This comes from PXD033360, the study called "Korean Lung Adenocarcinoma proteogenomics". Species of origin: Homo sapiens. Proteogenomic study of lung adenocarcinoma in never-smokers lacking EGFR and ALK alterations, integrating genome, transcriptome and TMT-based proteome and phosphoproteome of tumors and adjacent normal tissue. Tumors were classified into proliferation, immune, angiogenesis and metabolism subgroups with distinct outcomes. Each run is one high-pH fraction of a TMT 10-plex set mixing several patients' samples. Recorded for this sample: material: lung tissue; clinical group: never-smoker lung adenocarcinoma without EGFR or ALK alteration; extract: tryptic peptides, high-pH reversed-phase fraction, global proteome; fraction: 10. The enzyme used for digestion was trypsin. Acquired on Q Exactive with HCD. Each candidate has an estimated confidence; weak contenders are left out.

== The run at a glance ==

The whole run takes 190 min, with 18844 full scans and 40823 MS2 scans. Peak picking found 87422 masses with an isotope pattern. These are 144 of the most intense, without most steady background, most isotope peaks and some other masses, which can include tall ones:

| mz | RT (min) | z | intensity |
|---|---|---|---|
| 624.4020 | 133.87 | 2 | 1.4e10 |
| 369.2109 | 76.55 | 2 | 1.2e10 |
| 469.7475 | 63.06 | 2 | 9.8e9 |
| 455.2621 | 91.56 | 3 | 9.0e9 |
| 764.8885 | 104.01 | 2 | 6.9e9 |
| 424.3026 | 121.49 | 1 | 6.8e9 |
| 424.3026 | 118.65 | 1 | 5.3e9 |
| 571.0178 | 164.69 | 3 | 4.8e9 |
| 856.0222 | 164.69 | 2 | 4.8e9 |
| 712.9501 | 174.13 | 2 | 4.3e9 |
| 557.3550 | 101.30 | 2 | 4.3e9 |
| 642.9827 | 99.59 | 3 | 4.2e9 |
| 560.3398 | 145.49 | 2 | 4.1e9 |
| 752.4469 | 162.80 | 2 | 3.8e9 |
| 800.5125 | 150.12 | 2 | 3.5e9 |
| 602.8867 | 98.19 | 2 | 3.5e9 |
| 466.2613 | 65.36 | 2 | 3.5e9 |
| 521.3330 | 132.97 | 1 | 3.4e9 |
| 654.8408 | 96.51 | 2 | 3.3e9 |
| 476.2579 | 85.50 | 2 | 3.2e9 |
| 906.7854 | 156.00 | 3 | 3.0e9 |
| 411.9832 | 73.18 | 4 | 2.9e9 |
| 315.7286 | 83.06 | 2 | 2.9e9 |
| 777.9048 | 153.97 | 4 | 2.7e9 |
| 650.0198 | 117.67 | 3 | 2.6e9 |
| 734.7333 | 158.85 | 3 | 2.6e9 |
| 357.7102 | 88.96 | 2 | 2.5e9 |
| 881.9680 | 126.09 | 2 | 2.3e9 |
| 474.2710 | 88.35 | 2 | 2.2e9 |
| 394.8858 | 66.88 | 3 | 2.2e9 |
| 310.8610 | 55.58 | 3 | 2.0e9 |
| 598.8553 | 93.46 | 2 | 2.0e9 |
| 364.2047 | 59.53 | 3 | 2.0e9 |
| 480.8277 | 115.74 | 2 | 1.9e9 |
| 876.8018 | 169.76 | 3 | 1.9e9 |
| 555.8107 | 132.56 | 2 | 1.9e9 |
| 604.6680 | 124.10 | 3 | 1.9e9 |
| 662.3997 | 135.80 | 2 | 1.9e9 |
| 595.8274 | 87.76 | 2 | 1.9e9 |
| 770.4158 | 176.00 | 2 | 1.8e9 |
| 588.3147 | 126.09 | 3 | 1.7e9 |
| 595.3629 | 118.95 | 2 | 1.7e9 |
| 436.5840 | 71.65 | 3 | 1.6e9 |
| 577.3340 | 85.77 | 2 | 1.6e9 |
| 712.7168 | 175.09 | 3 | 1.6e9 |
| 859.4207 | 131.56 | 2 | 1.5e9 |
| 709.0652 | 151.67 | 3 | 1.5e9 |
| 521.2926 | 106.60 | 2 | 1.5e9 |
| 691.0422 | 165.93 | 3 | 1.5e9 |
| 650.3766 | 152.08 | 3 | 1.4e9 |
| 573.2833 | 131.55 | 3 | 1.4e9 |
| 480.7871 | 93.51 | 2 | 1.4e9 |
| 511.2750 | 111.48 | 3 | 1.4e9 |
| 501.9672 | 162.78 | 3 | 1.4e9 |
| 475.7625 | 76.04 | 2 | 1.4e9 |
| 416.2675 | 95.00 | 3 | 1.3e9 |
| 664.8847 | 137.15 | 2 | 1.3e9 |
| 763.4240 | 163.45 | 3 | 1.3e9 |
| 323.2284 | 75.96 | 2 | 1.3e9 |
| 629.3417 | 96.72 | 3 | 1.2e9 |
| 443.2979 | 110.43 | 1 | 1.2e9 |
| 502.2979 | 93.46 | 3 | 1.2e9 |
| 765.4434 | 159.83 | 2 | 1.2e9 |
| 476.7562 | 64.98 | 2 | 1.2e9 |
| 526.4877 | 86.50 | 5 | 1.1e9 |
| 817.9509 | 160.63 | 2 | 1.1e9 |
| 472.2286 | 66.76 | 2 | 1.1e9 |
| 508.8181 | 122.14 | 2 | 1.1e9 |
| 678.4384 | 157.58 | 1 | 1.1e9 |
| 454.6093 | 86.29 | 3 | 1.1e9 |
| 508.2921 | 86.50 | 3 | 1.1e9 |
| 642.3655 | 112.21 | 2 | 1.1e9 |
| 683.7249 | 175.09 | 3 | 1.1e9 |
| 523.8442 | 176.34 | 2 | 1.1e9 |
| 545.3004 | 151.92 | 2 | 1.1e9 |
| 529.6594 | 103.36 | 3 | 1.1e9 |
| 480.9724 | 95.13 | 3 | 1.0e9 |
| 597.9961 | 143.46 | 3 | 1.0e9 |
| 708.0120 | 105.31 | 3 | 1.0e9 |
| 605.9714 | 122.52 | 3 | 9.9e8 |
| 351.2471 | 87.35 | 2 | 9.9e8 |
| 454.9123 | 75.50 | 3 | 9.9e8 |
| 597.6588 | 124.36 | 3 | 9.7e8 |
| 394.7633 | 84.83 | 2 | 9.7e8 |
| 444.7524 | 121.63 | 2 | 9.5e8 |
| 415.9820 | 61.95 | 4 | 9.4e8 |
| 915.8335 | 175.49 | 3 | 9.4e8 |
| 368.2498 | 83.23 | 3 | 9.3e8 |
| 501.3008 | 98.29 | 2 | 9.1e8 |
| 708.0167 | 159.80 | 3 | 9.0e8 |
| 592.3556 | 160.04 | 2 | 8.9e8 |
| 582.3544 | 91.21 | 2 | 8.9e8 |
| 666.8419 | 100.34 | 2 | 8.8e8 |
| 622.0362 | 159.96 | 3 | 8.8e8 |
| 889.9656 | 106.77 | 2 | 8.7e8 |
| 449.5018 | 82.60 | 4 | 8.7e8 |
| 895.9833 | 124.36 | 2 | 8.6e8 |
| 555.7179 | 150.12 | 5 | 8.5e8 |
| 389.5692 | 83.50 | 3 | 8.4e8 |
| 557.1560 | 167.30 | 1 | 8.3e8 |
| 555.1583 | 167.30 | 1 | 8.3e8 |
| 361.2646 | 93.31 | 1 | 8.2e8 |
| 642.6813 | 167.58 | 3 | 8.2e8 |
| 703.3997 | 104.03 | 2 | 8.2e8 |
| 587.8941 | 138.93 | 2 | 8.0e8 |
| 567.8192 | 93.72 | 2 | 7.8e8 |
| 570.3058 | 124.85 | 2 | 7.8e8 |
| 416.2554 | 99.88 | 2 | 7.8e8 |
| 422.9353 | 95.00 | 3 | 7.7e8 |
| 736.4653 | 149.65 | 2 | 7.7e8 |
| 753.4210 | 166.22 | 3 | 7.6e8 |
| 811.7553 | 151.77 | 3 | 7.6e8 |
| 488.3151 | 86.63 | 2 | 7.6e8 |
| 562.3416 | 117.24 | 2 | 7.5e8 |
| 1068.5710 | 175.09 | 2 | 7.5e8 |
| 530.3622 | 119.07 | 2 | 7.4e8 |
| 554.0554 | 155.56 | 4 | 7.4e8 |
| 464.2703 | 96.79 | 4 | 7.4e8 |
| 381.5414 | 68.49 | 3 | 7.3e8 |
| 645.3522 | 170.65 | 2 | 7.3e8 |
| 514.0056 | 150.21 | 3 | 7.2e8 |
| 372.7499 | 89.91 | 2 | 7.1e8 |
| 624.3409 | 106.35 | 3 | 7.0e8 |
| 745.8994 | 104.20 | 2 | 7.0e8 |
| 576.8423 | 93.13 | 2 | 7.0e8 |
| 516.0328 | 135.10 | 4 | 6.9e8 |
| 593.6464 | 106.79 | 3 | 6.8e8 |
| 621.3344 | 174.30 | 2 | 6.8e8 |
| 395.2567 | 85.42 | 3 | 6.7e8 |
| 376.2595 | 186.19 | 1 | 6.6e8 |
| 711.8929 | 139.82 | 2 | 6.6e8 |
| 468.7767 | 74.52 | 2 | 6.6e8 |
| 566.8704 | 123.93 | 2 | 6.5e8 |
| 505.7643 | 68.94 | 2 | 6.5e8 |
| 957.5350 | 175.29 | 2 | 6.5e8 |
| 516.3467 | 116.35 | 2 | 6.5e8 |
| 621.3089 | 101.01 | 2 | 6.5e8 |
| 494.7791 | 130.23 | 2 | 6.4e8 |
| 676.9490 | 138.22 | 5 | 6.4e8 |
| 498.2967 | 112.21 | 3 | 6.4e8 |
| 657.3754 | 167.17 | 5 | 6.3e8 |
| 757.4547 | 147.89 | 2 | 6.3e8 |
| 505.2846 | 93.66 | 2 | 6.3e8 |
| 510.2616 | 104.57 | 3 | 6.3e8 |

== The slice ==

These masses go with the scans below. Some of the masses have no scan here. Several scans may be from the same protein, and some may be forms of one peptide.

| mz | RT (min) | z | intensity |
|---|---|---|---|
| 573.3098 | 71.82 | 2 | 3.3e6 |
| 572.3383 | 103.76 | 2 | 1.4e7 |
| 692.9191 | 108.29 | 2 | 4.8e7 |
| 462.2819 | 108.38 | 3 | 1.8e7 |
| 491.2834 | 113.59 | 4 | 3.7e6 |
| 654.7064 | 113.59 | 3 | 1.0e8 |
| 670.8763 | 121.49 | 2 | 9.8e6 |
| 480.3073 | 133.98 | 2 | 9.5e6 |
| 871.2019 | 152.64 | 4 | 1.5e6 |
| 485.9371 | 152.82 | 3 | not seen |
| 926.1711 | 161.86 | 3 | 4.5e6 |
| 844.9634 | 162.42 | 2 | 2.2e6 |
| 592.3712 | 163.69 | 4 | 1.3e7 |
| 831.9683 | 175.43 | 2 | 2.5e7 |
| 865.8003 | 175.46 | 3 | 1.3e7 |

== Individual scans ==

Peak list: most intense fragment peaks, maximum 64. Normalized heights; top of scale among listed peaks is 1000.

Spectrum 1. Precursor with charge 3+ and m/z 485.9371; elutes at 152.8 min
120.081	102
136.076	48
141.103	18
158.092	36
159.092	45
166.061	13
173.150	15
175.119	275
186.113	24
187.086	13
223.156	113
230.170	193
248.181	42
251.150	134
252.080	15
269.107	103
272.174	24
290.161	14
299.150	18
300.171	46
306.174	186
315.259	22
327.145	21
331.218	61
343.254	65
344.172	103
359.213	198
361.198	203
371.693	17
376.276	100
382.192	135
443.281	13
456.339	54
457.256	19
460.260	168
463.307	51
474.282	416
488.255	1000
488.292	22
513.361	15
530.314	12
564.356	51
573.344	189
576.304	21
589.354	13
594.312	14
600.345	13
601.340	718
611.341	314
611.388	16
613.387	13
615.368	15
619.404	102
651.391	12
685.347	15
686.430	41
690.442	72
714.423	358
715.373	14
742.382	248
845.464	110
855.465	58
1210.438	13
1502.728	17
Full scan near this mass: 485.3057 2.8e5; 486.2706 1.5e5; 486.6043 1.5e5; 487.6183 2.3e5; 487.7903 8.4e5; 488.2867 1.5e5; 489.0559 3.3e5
Ion assignments: y1 +R = 175.119 | y2 +W = 361.198 | y3 +L = 474.282 | y4 +H = 611.341 | y4^2+ = 306.174 | y5 +M = 742.382 | y5^2+ = 371.693 | y6 +L = 855.465 | b1 +(+229.16)-E = 359.213 | b2 +E = 488.255 | b3 +I = 601.340 | b4 +L = 714.423 | b5 +M = 845.464 | y1-NH3 = 158.092 | y2-NH3 = 344.172 | y3-NH3 = 457.256 | y4-NH3 = 594.312 | a1 = 331.218 | a2 = 460.260 | a3 = 573.344 | a4 = 686.430 | internal-HL-CO = 223.156 | internal-HL = 251.150 | internal-MH = 269.107 | internal-LW-CO = 272.174 | internal-LW = 300.171 | internal-LMH = 382.192 | Imm-W = 159.092 | whole tag = 230.170
Assignment: (+229.16)-EEILMHLWR
ID confidence: 0.99
Source protein: Beta-Ala-His dipeptidase (CNDP1, Q96KN2)

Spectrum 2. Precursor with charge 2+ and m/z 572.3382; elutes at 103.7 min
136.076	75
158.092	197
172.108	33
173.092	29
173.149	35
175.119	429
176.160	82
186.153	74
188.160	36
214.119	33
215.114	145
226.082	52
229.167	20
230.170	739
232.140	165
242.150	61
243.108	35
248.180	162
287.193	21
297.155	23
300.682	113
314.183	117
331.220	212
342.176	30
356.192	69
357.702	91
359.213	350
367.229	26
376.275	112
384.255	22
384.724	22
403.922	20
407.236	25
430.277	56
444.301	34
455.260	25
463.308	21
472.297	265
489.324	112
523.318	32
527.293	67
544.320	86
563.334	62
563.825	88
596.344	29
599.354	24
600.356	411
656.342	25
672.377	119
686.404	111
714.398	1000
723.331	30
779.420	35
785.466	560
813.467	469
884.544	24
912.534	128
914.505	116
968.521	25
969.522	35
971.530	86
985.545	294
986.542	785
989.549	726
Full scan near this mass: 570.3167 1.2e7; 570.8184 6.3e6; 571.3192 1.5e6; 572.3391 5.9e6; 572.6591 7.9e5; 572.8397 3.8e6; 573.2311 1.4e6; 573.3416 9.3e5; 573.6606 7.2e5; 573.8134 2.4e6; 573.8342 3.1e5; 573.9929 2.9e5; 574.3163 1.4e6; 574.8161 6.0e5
Ion assignments: y1 +R = 175.119 | y2 +G = 232.140 | y4 +VV = 430.277 | y5 +N = 544.320 | y6 +Q = 672.377 | y7 +L = 785.466 | b1 +(+229.16)-E = 359.213 | b2 +L = 472.297 | b3 +Q = 600.356 | b4 +N = 714.398 | b5 +V = 813.467 | b6 +V = 912.534 | y1-NH3 = 158.092 | y2-NH3 = 215.114 | y3-NH3 = 314.183 | y5-NH3 = 527.293 | y7-NH3^2+ = 384.724 | a1 = 331.220 | a2 = 444.301 | a4 = 686.404 | a6 = 884.544 | prec-H2O^2+ = 563.334 | prec-NH3^2+ = 563.825 | internal-NV = 214.119 | internal-LQ = 242.150 | internal-QN = 243.108 | internal-QNV = 342.176 | internal-LQN = 356.192 | internal-LQNV = 455.260 | whole tag = 230.170
Assignment: (+229.16)-ELQNVVGR
ID confidence: 0.99
Source protein: FYVE and coiled-coil domain-containing protein 1 (FYCO1, Q9BQS8)

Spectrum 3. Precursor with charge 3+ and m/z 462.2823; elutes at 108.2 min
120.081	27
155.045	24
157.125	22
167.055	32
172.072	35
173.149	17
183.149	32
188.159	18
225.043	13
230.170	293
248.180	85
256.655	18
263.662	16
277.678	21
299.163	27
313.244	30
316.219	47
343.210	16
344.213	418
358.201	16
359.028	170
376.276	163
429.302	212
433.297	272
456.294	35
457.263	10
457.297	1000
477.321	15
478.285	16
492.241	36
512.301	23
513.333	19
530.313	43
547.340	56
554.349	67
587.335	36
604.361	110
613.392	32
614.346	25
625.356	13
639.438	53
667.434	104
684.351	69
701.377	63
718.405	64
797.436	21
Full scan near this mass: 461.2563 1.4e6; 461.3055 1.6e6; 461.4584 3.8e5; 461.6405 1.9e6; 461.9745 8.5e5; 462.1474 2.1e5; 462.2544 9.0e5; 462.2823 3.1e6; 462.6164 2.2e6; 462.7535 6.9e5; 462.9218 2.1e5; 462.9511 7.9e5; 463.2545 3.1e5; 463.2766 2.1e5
Ion assignments: y1 +K(+229.16) = 376.276 | y2 +G = 433.297 | y3 +N = 547.340 | y4 +G = 604.361 | y5 +N = 718.405 | b1 +(+229.16)-N = 344.213 | b2 +L = 457.297 | b3 +P = 554.349 | b4 +I = 667.434 | y3-NH3 = 530.313 | y4-NH3 = 587.335 | y5-NH3 = 701.377 | a1 = 316.219 | a2 = 429.302 | a4 = 639.438 | internal-NG = 172.072 | whole tag = 230.170
Assignment: (+229.16)-NLPINGNGK(+229.16)
ID confidence: 0.99
Source protein: Glutathione S-transferase P (GSTP1, P09211)

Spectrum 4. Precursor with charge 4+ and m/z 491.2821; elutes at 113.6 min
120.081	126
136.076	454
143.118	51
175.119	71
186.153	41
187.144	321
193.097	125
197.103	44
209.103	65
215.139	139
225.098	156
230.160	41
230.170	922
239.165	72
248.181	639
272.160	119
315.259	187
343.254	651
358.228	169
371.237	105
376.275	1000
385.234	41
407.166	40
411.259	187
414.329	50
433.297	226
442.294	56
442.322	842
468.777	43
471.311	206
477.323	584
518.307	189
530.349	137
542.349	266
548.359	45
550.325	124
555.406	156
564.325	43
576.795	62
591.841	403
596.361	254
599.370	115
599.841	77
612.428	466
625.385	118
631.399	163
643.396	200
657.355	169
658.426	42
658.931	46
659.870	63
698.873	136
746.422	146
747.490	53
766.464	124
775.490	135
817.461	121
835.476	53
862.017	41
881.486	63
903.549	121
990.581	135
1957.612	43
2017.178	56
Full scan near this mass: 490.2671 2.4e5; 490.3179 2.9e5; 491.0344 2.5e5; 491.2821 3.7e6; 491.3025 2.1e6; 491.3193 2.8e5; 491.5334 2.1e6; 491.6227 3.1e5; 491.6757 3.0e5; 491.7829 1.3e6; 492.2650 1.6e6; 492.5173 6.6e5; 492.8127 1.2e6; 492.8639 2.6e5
Ion assignments: y1 +K(+229.16) = 376.275 | y2 +T = 477.323 | y2^2+ = 239.165 | y3 +A = 548.359 | y6 +ADT = 835.476 | b1 +(+229.16)-I = 343.254 | b2 +V = 442.322 | b3 +I = 555.406 | b4 +G = 612.428 | b5 +Y = 775.490 | b6 +Q = 903.549 | b7 +S = 990.581 | b8^2+ +H = 564.325 | b9^2+ +A = 599.841 | b10^2+ +D = 657.355 | y2-H2O^2+ = 230.160 | y3-H2O = 530.349 | y4-H2O = 631.399 | y5-H2O = 746.422 | y6-H2O = 817.461 | b11-H2O^2+ = 698.873 | a1 = 315.259 | a2 = 414.329 | internal-SH-CO = 197.103 | internal-HA = 209.103 | internal-SH = 225.098 | Imm-Y = 136.076 | whole tag = 230.170
Assignment: (+229.16)-IVIGYQSHADTATK(+229.16)
ID confidence: 0.99
Source protein: Eukaryotic translation initiation factor 4E (EIF4E, P06730)

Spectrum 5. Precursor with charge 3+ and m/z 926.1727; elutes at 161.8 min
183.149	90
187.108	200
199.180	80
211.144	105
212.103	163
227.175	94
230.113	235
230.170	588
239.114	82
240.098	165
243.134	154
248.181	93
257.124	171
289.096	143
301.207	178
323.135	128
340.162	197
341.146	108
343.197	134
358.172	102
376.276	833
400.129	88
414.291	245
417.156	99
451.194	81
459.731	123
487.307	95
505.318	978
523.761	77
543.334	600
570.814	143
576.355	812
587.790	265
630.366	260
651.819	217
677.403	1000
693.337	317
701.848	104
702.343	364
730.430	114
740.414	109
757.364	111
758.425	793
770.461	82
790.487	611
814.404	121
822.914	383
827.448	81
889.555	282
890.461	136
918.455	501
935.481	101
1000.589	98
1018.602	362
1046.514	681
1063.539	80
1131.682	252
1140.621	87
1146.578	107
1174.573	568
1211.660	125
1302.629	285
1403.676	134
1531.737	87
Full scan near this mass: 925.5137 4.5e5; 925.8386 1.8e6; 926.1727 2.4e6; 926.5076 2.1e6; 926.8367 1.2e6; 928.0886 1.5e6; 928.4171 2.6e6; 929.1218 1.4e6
Ion assignments: y1 +K(+229.16) = 376.276 | y2 +E = 505.318 | y3 +A = 576.355 | y4 +T = 677.403 | y5 +L = 790.487 | y6 +V = 889.555 | y7 +E = 1018.602 | y8 +I = 1131.682 | b1 +(+229.16)-A = 301.207 | b2 +L = 414.291 | b3 +E = 543.334 | b4 +S = 630.366 | b5 +Q = 758.425 | b6 +C(+57.02) = 918.455 | b7 +Q = 1046.514 | b8 +Q = 1174.573 | b9 +Q = 1302.629 | b10 +T = 1403.676 | b11 +Q = 1531.737 | y2-H2O = 487.307 | y7-H2O = 1000.589 | b5-H2O = 740.414 | a5 = 730.430 | a6 = 890.461 | a8 = 1146.578 | internal-LI-CO = 199.180 | internal-QT-H2O = 212.103 | internal-LI = 227.175 | internal-QT = 230.113 | internal-LE = 243.134 | internal-QQ = 257.124 | internal-QC(+57.02) = 289.096 | internal-QQT-H2O = 340.162 | internal-TQL = 343.197 | internal-QQT = 358.172 | internal-QC(+57.02)Q = 417.156 | whole tag = 230.170
Assignment: (+229.16)-ALESQC(+57.02)QQQTQLIEVLTAEK(+229.16) at M+1
ID confidence: 0.99
Source protein: FYVE and coiled-coil domain-containing protein 1 (FYCO1, Q9BQS8)

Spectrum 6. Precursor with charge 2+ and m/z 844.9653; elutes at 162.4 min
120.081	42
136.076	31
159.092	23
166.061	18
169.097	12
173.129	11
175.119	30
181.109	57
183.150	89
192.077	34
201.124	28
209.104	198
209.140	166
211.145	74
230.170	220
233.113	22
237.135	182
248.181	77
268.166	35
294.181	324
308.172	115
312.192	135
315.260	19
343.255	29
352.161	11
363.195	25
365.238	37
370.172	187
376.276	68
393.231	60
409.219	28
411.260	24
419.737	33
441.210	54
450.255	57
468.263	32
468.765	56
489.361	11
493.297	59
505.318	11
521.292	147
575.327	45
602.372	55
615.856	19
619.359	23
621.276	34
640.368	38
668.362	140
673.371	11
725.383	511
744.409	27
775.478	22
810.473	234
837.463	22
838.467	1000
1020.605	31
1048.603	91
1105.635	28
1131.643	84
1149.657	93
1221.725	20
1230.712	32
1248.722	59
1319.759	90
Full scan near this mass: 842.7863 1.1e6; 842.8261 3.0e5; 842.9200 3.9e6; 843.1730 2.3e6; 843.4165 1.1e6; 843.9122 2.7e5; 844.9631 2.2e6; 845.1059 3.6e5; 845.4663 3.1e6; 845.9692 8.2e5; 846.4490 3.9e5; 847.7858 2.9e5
Ion assignments: y2 +VD = 233.113 | y3 +H = 370.172 | y4 +A = 441.210 | b1 +(+229.16)-Y = 393.231 | b2 +G = 450.255 | b3 +A = 521.292 | b4 +F = 668.362 | b5 +G = 725.383 | b6 +L = 838.467 | b8 +PI = 1048.603 | b9 +T = 1149.657 | b10 +V = 1248.722 | b11 +A = 1319.759 | y3-H2O = 352.161 | b9-H2O = 1131.643 | b10-H2O = 1230.712 | a1 = 365.238 | a3 = 493.297 | a4 = 640.368 | a6 = 810.473 | a8 = 1020.605 | internal-TV-CO = 173.129 | internal-AH-CO = 181.109 | internal-LP-CO = 183.150 | internal-TV = 201.124 | internal-AH = 209.104 | internal-HV-CO = 209.140 | internal-LP = 211.145 | internal-HV = 237.135 | internal-GLP = 268.166 | internal-PIT-H2O = 294.181 | internal-VAH = 308.172 | internal-PIT = 312.192 | internal-TVAH = 409.219 | internal-PITV = 411.260 | internal-PITVAH = 619.359 | Imm-F = 120.081 | Imm-Y = 136.076 | whole tag = 230.170
Assignment: (+229.16)-YGAFGLPITVAHVD
ID confidence: 0.99
Source protein: Glutathione S-transferase kappa 1 (GSTK1, Q9Y2Q3)

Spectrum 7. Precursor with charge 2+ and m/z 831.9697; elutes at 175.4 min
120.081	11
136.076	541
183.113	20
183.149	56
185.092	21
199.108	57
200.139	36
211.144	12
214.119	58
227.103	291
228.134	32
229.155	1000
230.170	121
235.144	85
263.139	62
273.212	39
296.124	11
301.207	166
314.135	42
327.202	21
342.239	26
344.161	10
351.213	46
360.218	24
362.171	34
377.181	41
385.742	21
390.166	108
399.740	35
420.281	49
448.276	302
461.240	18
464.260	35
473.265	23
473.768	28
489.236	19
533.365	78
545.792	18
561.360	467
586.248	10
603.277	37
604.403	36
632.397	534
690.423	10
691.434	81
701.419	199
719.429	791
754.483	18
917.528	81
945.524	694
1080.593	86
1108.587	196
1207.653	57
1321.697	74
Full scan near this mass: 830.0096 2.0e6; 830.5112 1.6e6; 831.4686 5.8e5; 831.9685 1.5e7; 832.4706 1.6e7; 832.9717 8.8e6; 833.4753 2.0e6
Ion assignments: y2 +PI = 229.155 | y3 +L = 342.239 | b1 +(+229.16)-A = 301.207 | b2 +F = 448.276 | b3 +L = 561.360 | b4 +A = 632.397 | b5 +S = 719.429 | b7 +PE = 945.524 | b8 +Y = 1108.587 | b9 +V = 1207.653 | b10 +N = 1321.697 | y2-H2O = 211.144 | b5-H2O = 701.419 | a1 = 273.212 | a2 = 420.281 | a3 = 533.365 | a4 = 604.403 | a5 = 691.434 | a7 = 917.528 | a8 = 1080.593 | internal-SP = 185.092 | internal-PE-CO = 199.108 | internal-NL-CO = 200.139 | internal-VN = 214.119 | internal-PE = 227.103 | internal-NL = 228.134 | internal-YV-CO = 235.144 | internal-YV = 263.139 | internal-SPE-H2O = 296.124 | internal-SPE = 314.135 | internal-VNL = 327.202 | internal-YVN = 377.181 | internal-PEY = 390.166 | internal-PEYV = 489.236 | internal-PEYVN = 603.277 | Imm-F = 120.081 | Imm-Y = 136.076 | whole tag = 230.170
Assignment: (+229.16)-AFLASPEYVNLPI
ID confidence: 0.99
Source protein: Glutathione S-transferase P (GSTP1, P09211)

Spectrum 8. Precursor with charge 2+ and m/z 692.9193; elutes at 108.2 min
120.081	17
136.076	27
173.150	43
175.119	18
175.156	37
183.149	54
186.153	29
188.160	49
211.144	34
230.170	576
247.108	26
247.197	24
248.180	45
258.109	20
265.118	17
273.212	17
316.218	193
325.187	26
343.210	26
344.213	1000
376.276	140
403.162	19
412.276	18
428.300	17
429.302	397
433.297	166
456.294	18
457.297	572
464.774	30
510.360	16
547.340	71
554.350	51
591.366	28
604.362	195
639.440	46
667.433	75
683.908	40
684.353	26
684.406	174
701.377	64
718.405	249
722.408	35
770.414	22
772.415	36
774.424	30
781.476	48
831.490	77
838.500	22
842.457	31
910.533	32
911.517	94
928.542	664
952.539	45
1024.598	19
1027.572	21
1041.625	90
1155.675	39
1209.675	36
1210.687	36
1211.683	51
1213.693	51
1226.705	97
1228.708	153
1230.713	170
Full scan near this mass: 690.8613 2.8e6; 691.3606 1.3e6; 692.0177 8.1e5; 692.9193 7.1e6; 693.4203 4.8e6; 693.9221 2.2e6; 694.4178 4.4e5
Same neutral mass as scan 3, at another charge and at about the same time. The peaks in common include scan 3's b2, b3, b4, y1, y2, y3, y4 and y5.
Ion assignments: y1 +K(+229.16) = 376.276 | y2 +G = 433.297 | y3 +N = 547.340 | y4 +G = 604.362 | y5 +N = 718.405 | y6 +I = 831.490 | y7 +P = 928.542 | y7^2+ = 464.774 | y8 +L = 1041.625 | b1 +(+229.16)-N = 344.213 | b2 +L = 457.297 | b3 +P = 554.350 | b4 +I = 667.433 | b5 +N = 781.476 | b6 +G = 838.500 | b7 +N = 952.539 | y5-NH3 = 701.377 | y7-NH3 = 911.517 | y8-NH3 = 1024.598 | a1 = 316.218 | a2 = 429.302 | a4 = 639.440 | prec-H2O^2+ = 683.908 | prec-NH3^2+ = 684.406 | internal-LP-CO = 183.149 | internal-LP = 211.144 | internal-PIN = 325.187 | whole tag = 230.170
Assignment: (+229.16)-NLPINGNGK(+229.16)
ID confidence: 0.99
Source protein: Glutathione S-transferase P (GSTP1, P09211)

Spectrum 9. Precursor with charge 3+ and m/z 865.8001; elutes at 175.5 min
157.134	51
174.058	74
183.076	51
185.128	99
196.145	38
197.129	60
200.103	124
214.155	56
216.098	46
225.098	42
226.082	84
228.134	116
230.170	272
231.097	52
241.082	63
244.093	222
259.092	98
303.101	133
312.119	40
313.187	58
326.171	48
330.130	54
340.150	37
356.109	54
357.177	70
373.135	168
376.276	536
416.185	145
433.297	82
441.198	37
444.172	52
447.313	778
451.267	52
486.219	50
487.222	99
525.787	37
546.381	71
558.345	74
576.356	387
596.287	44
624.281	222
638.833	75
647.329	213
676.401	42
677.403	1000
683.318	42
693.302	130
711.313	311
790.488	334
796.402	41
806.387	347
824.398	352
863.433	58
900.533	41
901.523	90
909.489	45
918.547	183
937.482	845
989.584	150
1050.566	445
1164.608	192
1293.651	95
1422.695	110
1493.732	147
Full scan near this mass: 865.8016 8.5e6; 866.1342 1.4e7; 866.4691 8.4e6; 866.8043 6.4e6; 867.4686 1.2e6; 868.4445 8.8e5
Ion assignments: y1 +K(+229.16) = 376.276 | y2 +A = 447.313 | y3 +E = 576.356 | y4 +T = 677.403 | y5 +I = 790.488 | y6 +Q = 918.547 | y7 +A = 989.584 | b1 +(+42.01)-M = 174.058 | b2 +E = 303.101 | b3 +L = 416.185 | b4 +A = 487.222 | b5 +H = 624.281 | b6 +S = 711.313 | b7 +L = 824.398 | b8 +L = 937.482 | b9 +L = 1050.566 | b9^2+ = 525.787 | b10 +N = 1164.608 | b11 +E = 1293.651 | b11^2+ = 647.329 | b12 +E = 1422.695 | b13 +A = 1493.732 | y3-H2O = 558.345 | y6-H2O = 900.533 | y6-NH3 = 901.523 | y6-NH3^2+ = 451.267 | b6-H2O = 693.302 | b7-H2O = 806.387 | a5 = 596.287 | a6 = 683.318 | a7 = 796.402 | a8 = 909.489 | internal-LA-CO = 157.134 | internal-LA = 185.128 | internal-AQ = 200.103 | internal-NE-CO = 216.098 | internal-HS = 225.098 | internal-NE-H2O = 226.082 | internal-LN = 228.134 | internal-TE = 231.097 | internal-EE-H2O = 241.082 | internal-NE = 244.093 | internal-EE = 259.092 | internal-EEA-H2O = 312.119 | internal-LAQ = 313.187 | internal-EEA = 330.130 | internal-LNE = 357.177 | internal-NEE = 373.135 | internal-NEEA = 444.172 | internal-LNEE = 486.219 | whole tag = 230.170
Assignment: (+42.01)-MELAHSLLLNEEALAQITEAK(+229.16)
ID confidence: 0.99
Source protein: HEAT repeat-containing protein 5B (HEATR5B, Q9P2D3)

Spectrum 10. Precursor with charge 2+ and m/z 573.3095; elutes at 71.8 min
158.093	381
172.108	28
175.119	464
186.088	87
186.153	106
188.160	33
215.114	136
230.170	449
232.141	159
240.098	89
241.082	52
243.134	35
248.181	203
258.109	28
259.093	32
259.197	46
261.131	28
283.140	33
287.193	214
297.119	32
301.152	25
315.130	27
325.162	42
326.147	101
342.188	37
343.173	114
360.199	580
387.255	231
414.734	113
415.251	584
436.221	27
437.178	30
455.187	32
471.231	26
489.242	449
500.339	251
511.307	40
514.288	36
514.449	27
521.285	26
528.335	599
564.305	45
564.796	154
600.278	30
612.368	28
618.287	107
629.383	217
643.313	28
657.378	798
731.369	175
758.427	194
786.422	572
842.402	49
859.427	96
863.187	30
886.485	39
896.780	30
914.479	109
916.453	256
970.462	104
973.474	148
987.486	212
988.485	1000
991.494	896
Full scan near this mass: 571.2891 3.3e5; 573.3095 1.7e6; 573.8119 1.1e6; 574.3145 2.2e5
Ion assignments: y1 +R = 175.119 | y2 +G = 232.141 | y3 +Q = 360.199 | y4 +E = 489.242 | y5 +E = 618.287 | y6 +L = 731.369 | y7 +Q = 859.427 | b1 +(+229.16)-G = 287.193 | b2 +Q = 415.251 | b3 +L = 528.335 | b4 +E = 657.378 | b5 +E = 786.422 | b6 +Q = 914.479 | y1-NH3 = 158.093 | y2-NH3 = 215.114 | y3-H2O = 342.188 | y3-NH3 = 343.173 | y4-H2O = 471.231 | y5-H2O = 600.278 | y7-NH3 = 842.402 | b3-NH3 = 511.307 | a1 = 259.197 | a2 = 387.255 | a3 = 500.339 | a4 = 629.383 | a5 = 758.427 | a6 = 886.485 | prec-H2O^2+ = 564.305 | prec-NH3^2+ = 564.796 | internal-QG = 186.088 | internal-EQ-H2O = 240.098 | internal-EE-H2O = 241.082 | internal-LE = 243.134 | internal-EQ = 258.109 | internal-EE = 259.093 | internal-EQG-H2O = 297.119 | internal-EQG = 315.130 | whole tag = 230.170
Assignment: (+229.16)-GQLEEQGR
ID confidence: 0.99
Source protein: FYVE and coiled-coil domain-containing protein 1 (FYCO1, Q9BQS8)

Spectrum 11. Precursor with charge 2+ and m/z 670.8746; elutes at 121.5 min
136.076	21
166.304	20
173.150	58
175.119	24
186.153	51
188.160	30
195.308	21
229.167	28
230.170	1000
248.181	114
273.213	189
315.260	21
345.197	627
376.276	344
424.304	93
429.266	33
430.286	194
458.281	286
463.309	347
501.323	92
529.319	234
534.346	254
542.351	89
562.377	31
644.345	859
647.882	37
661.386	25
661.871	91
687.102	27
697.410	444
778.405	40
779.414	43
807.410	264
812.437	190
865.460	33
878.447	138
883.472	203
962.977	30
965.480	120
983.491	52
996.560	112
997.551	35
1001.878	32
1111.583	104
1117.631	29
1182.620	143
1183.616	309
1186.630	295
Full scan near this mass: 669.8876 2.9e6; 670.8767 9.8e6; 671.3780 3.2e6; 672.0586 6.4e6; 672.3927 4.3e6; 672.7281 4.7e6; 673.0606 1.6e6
Ion assignments: y1 +K(+229.16) = 376.276 | y2 +S = 463.309 | y3 +A = 534.346 | y4 +Y = 697.410 | y5 +D = 812.437 | y6 +A = 883.472 | y7 +L = 996.560 | b1 +(+229.16)-D = 345.197 | b2 +L = 458.281 | b3 +A = 529.319 | b4 +D = 644.345 | b5 +Y = 807.410 | b6 +A = 878.447 | b7 +S = 965.480 | y6-H2O = 865.460 | a2 = 430.286 | a3 = 501.323 | a5 = 779.414 | prec-H2O^2+ = 661.871 | Imm-Y = 136.076 | whole tag = 230.170
Assignment: (+229.16)-DLADYASK(+229.16)
ID confidence: 0.99
Source protein: Ubiquitin conjugation factor E4 A (UBE4A, Q14139)

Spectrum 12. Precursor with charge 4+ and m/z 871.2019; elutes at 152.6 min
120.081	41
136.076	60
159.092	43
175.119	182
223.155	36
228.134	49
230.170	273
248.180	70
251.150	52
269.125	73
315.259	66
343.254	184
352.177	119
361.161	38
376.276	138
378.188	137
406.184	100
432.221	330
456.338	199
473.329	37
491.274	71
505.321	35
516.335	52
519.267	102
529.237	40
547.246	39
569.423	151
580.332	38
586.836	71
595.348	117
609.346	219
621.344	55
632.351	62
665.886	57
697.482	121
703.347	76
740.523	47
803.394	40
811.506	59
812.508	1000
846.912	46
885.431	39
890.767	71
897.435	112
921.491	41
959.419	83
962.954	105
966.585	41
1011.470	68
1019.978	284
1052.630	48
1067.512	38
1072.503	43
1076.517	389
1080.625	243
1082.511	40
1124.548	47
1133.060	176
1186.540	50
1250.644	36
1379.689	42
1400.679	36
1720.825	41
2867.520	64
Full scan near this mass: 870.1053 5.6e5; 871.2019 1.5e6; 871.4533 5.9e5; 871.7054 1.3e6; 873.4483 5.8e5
Ion assignments: y1 +R = 175.119 | y4 +AGE = 432.221 | y5 +D = 547.246 | y6 +R = 703.347 | y6^2+ = 352.177 | y15^2+ = 803.394 | y16^2+ +S = 846.912 | y17^2+ +T = 897.435 | y18^2+ +M = 962.954 | y19^2+ +N = 1019.978 | y20^2+ +I = 1076.517 | y21^2+ +L = 1133.060 | y25^3+ = 890.767 | b1 +(+229.16)-L = 343.254 | b2 +L = 456.338 | b3 +L = 569.423 | b4 +Q = 697.482 | b5 +D = 812.508 | b7 +PG = 966.585 | b8 +N = 1080.625 | b9^2+ +H = 609.346 | b10^2+ +L = 665.886 | y5-H2O = 529.237 | y9-NH3 = 959.419 | y10-NH3 = 1072.503 | y11-NH3 = 1186.540 | y13-NH3 = 1400.679 | y19-NH3^2+ = 1011.470 | y20-H2O^2+ = 1067.512 | y21-NH3^2+ = 1124.548 | a1 = 315.259 | a8 = 1052.630 | internal-HL-CO = 223.155 | internal-IN = 228.134 | internal-HL = 251.150 | internal-PGN = 269.125 | internal-PGNH = 406.184 | internal-PGNHL = 519.267 | internal-PGNHLI = 632.351 | whole tag = 230.170
Assignment: (+229.16)-LLLQDPGNHLINMTSSTTLNLSADRDAGER
ID confidence: 0.99
Source protein: Ubiquitin conjugation factor E4 A (UBE4A, Q14139)

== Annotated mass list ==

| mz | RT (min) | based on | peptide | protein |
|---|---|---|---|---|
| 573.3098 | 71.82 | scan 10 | (+229.16)-GQLEEQGR | FYCO1 |
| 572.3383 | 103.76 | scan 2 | (+229.16)-ELQNVVGR | FYCO1 |
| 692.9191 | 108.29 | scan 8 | (+229.16)-NLPINGNGK(+229.16) | GSTP1 |
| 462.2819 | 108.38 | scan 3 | (+229.16)-NLPINGNGK(+229.16) | GSTP1 |
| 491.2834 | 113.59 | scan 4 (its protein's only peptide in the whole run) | (+229.16)-IVIGYQSHADTATK(+229.16) | EIF4E (rests on one peptide) |
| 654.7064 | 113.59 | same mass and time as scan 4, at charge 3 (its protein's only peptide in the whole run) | (+229.16)-IVIGYQSHADTATK(+229.16) | EIF4E (rests on one peptide) |
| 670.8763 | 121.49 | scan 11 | (+229.16)-DLADYASK(+229.16) | UBE4A |
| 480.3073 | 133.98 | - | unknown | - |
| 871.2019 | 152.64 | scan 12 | (+229.16)-LLLQDPGNHLINMTSSTTLNLSADRDAGER | UBE4A |
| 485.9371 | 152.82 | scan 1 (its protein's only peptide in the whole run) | (+229.16)-EEILMHLWR | CNDP1 (rests on one peptide) |
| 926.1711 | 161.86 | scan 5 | (+229.16)-ALESQC(+57.02)QQQTQLIEVLTAEK(+229.16) at M+1 | FYCO1 |
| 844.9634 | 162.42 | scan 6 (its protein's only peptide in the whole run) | (+229.16)-YGAFGLPITVAHVD | GSTK1 (rests on one peptide) |
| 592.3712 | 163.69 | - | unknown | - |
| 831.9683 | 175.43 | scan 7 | (+229.16)-AFLASPEYVNLPI | GSTP1 |
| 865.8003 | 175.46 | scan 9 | (+42.01)-MELAHSLLLNEEALAQITEAK(+229.16) | HEATR5B |

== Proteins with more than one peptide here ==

- Scans 2, 5 and 10: 3 peptides of FYVE and coiled-coil domain-containing protein 1 (FYCO1, Q9BQS8). These scans cover residues 624-631, 732-751 and 1030-1037 of its 1478 residues.
- Scans 3, 7 and 8: 2 peptides of Glutathione S-transferase P (GSTP1, P09211). These scans cover residues 192-209 of its 210 residues.
- Scans 11 and 12: 2 peptides of Ubiquitin conjugation factor E4 A (UBE4A, Q14139). These scans cover residues 142-171 and 767-774 of its 1066 residues.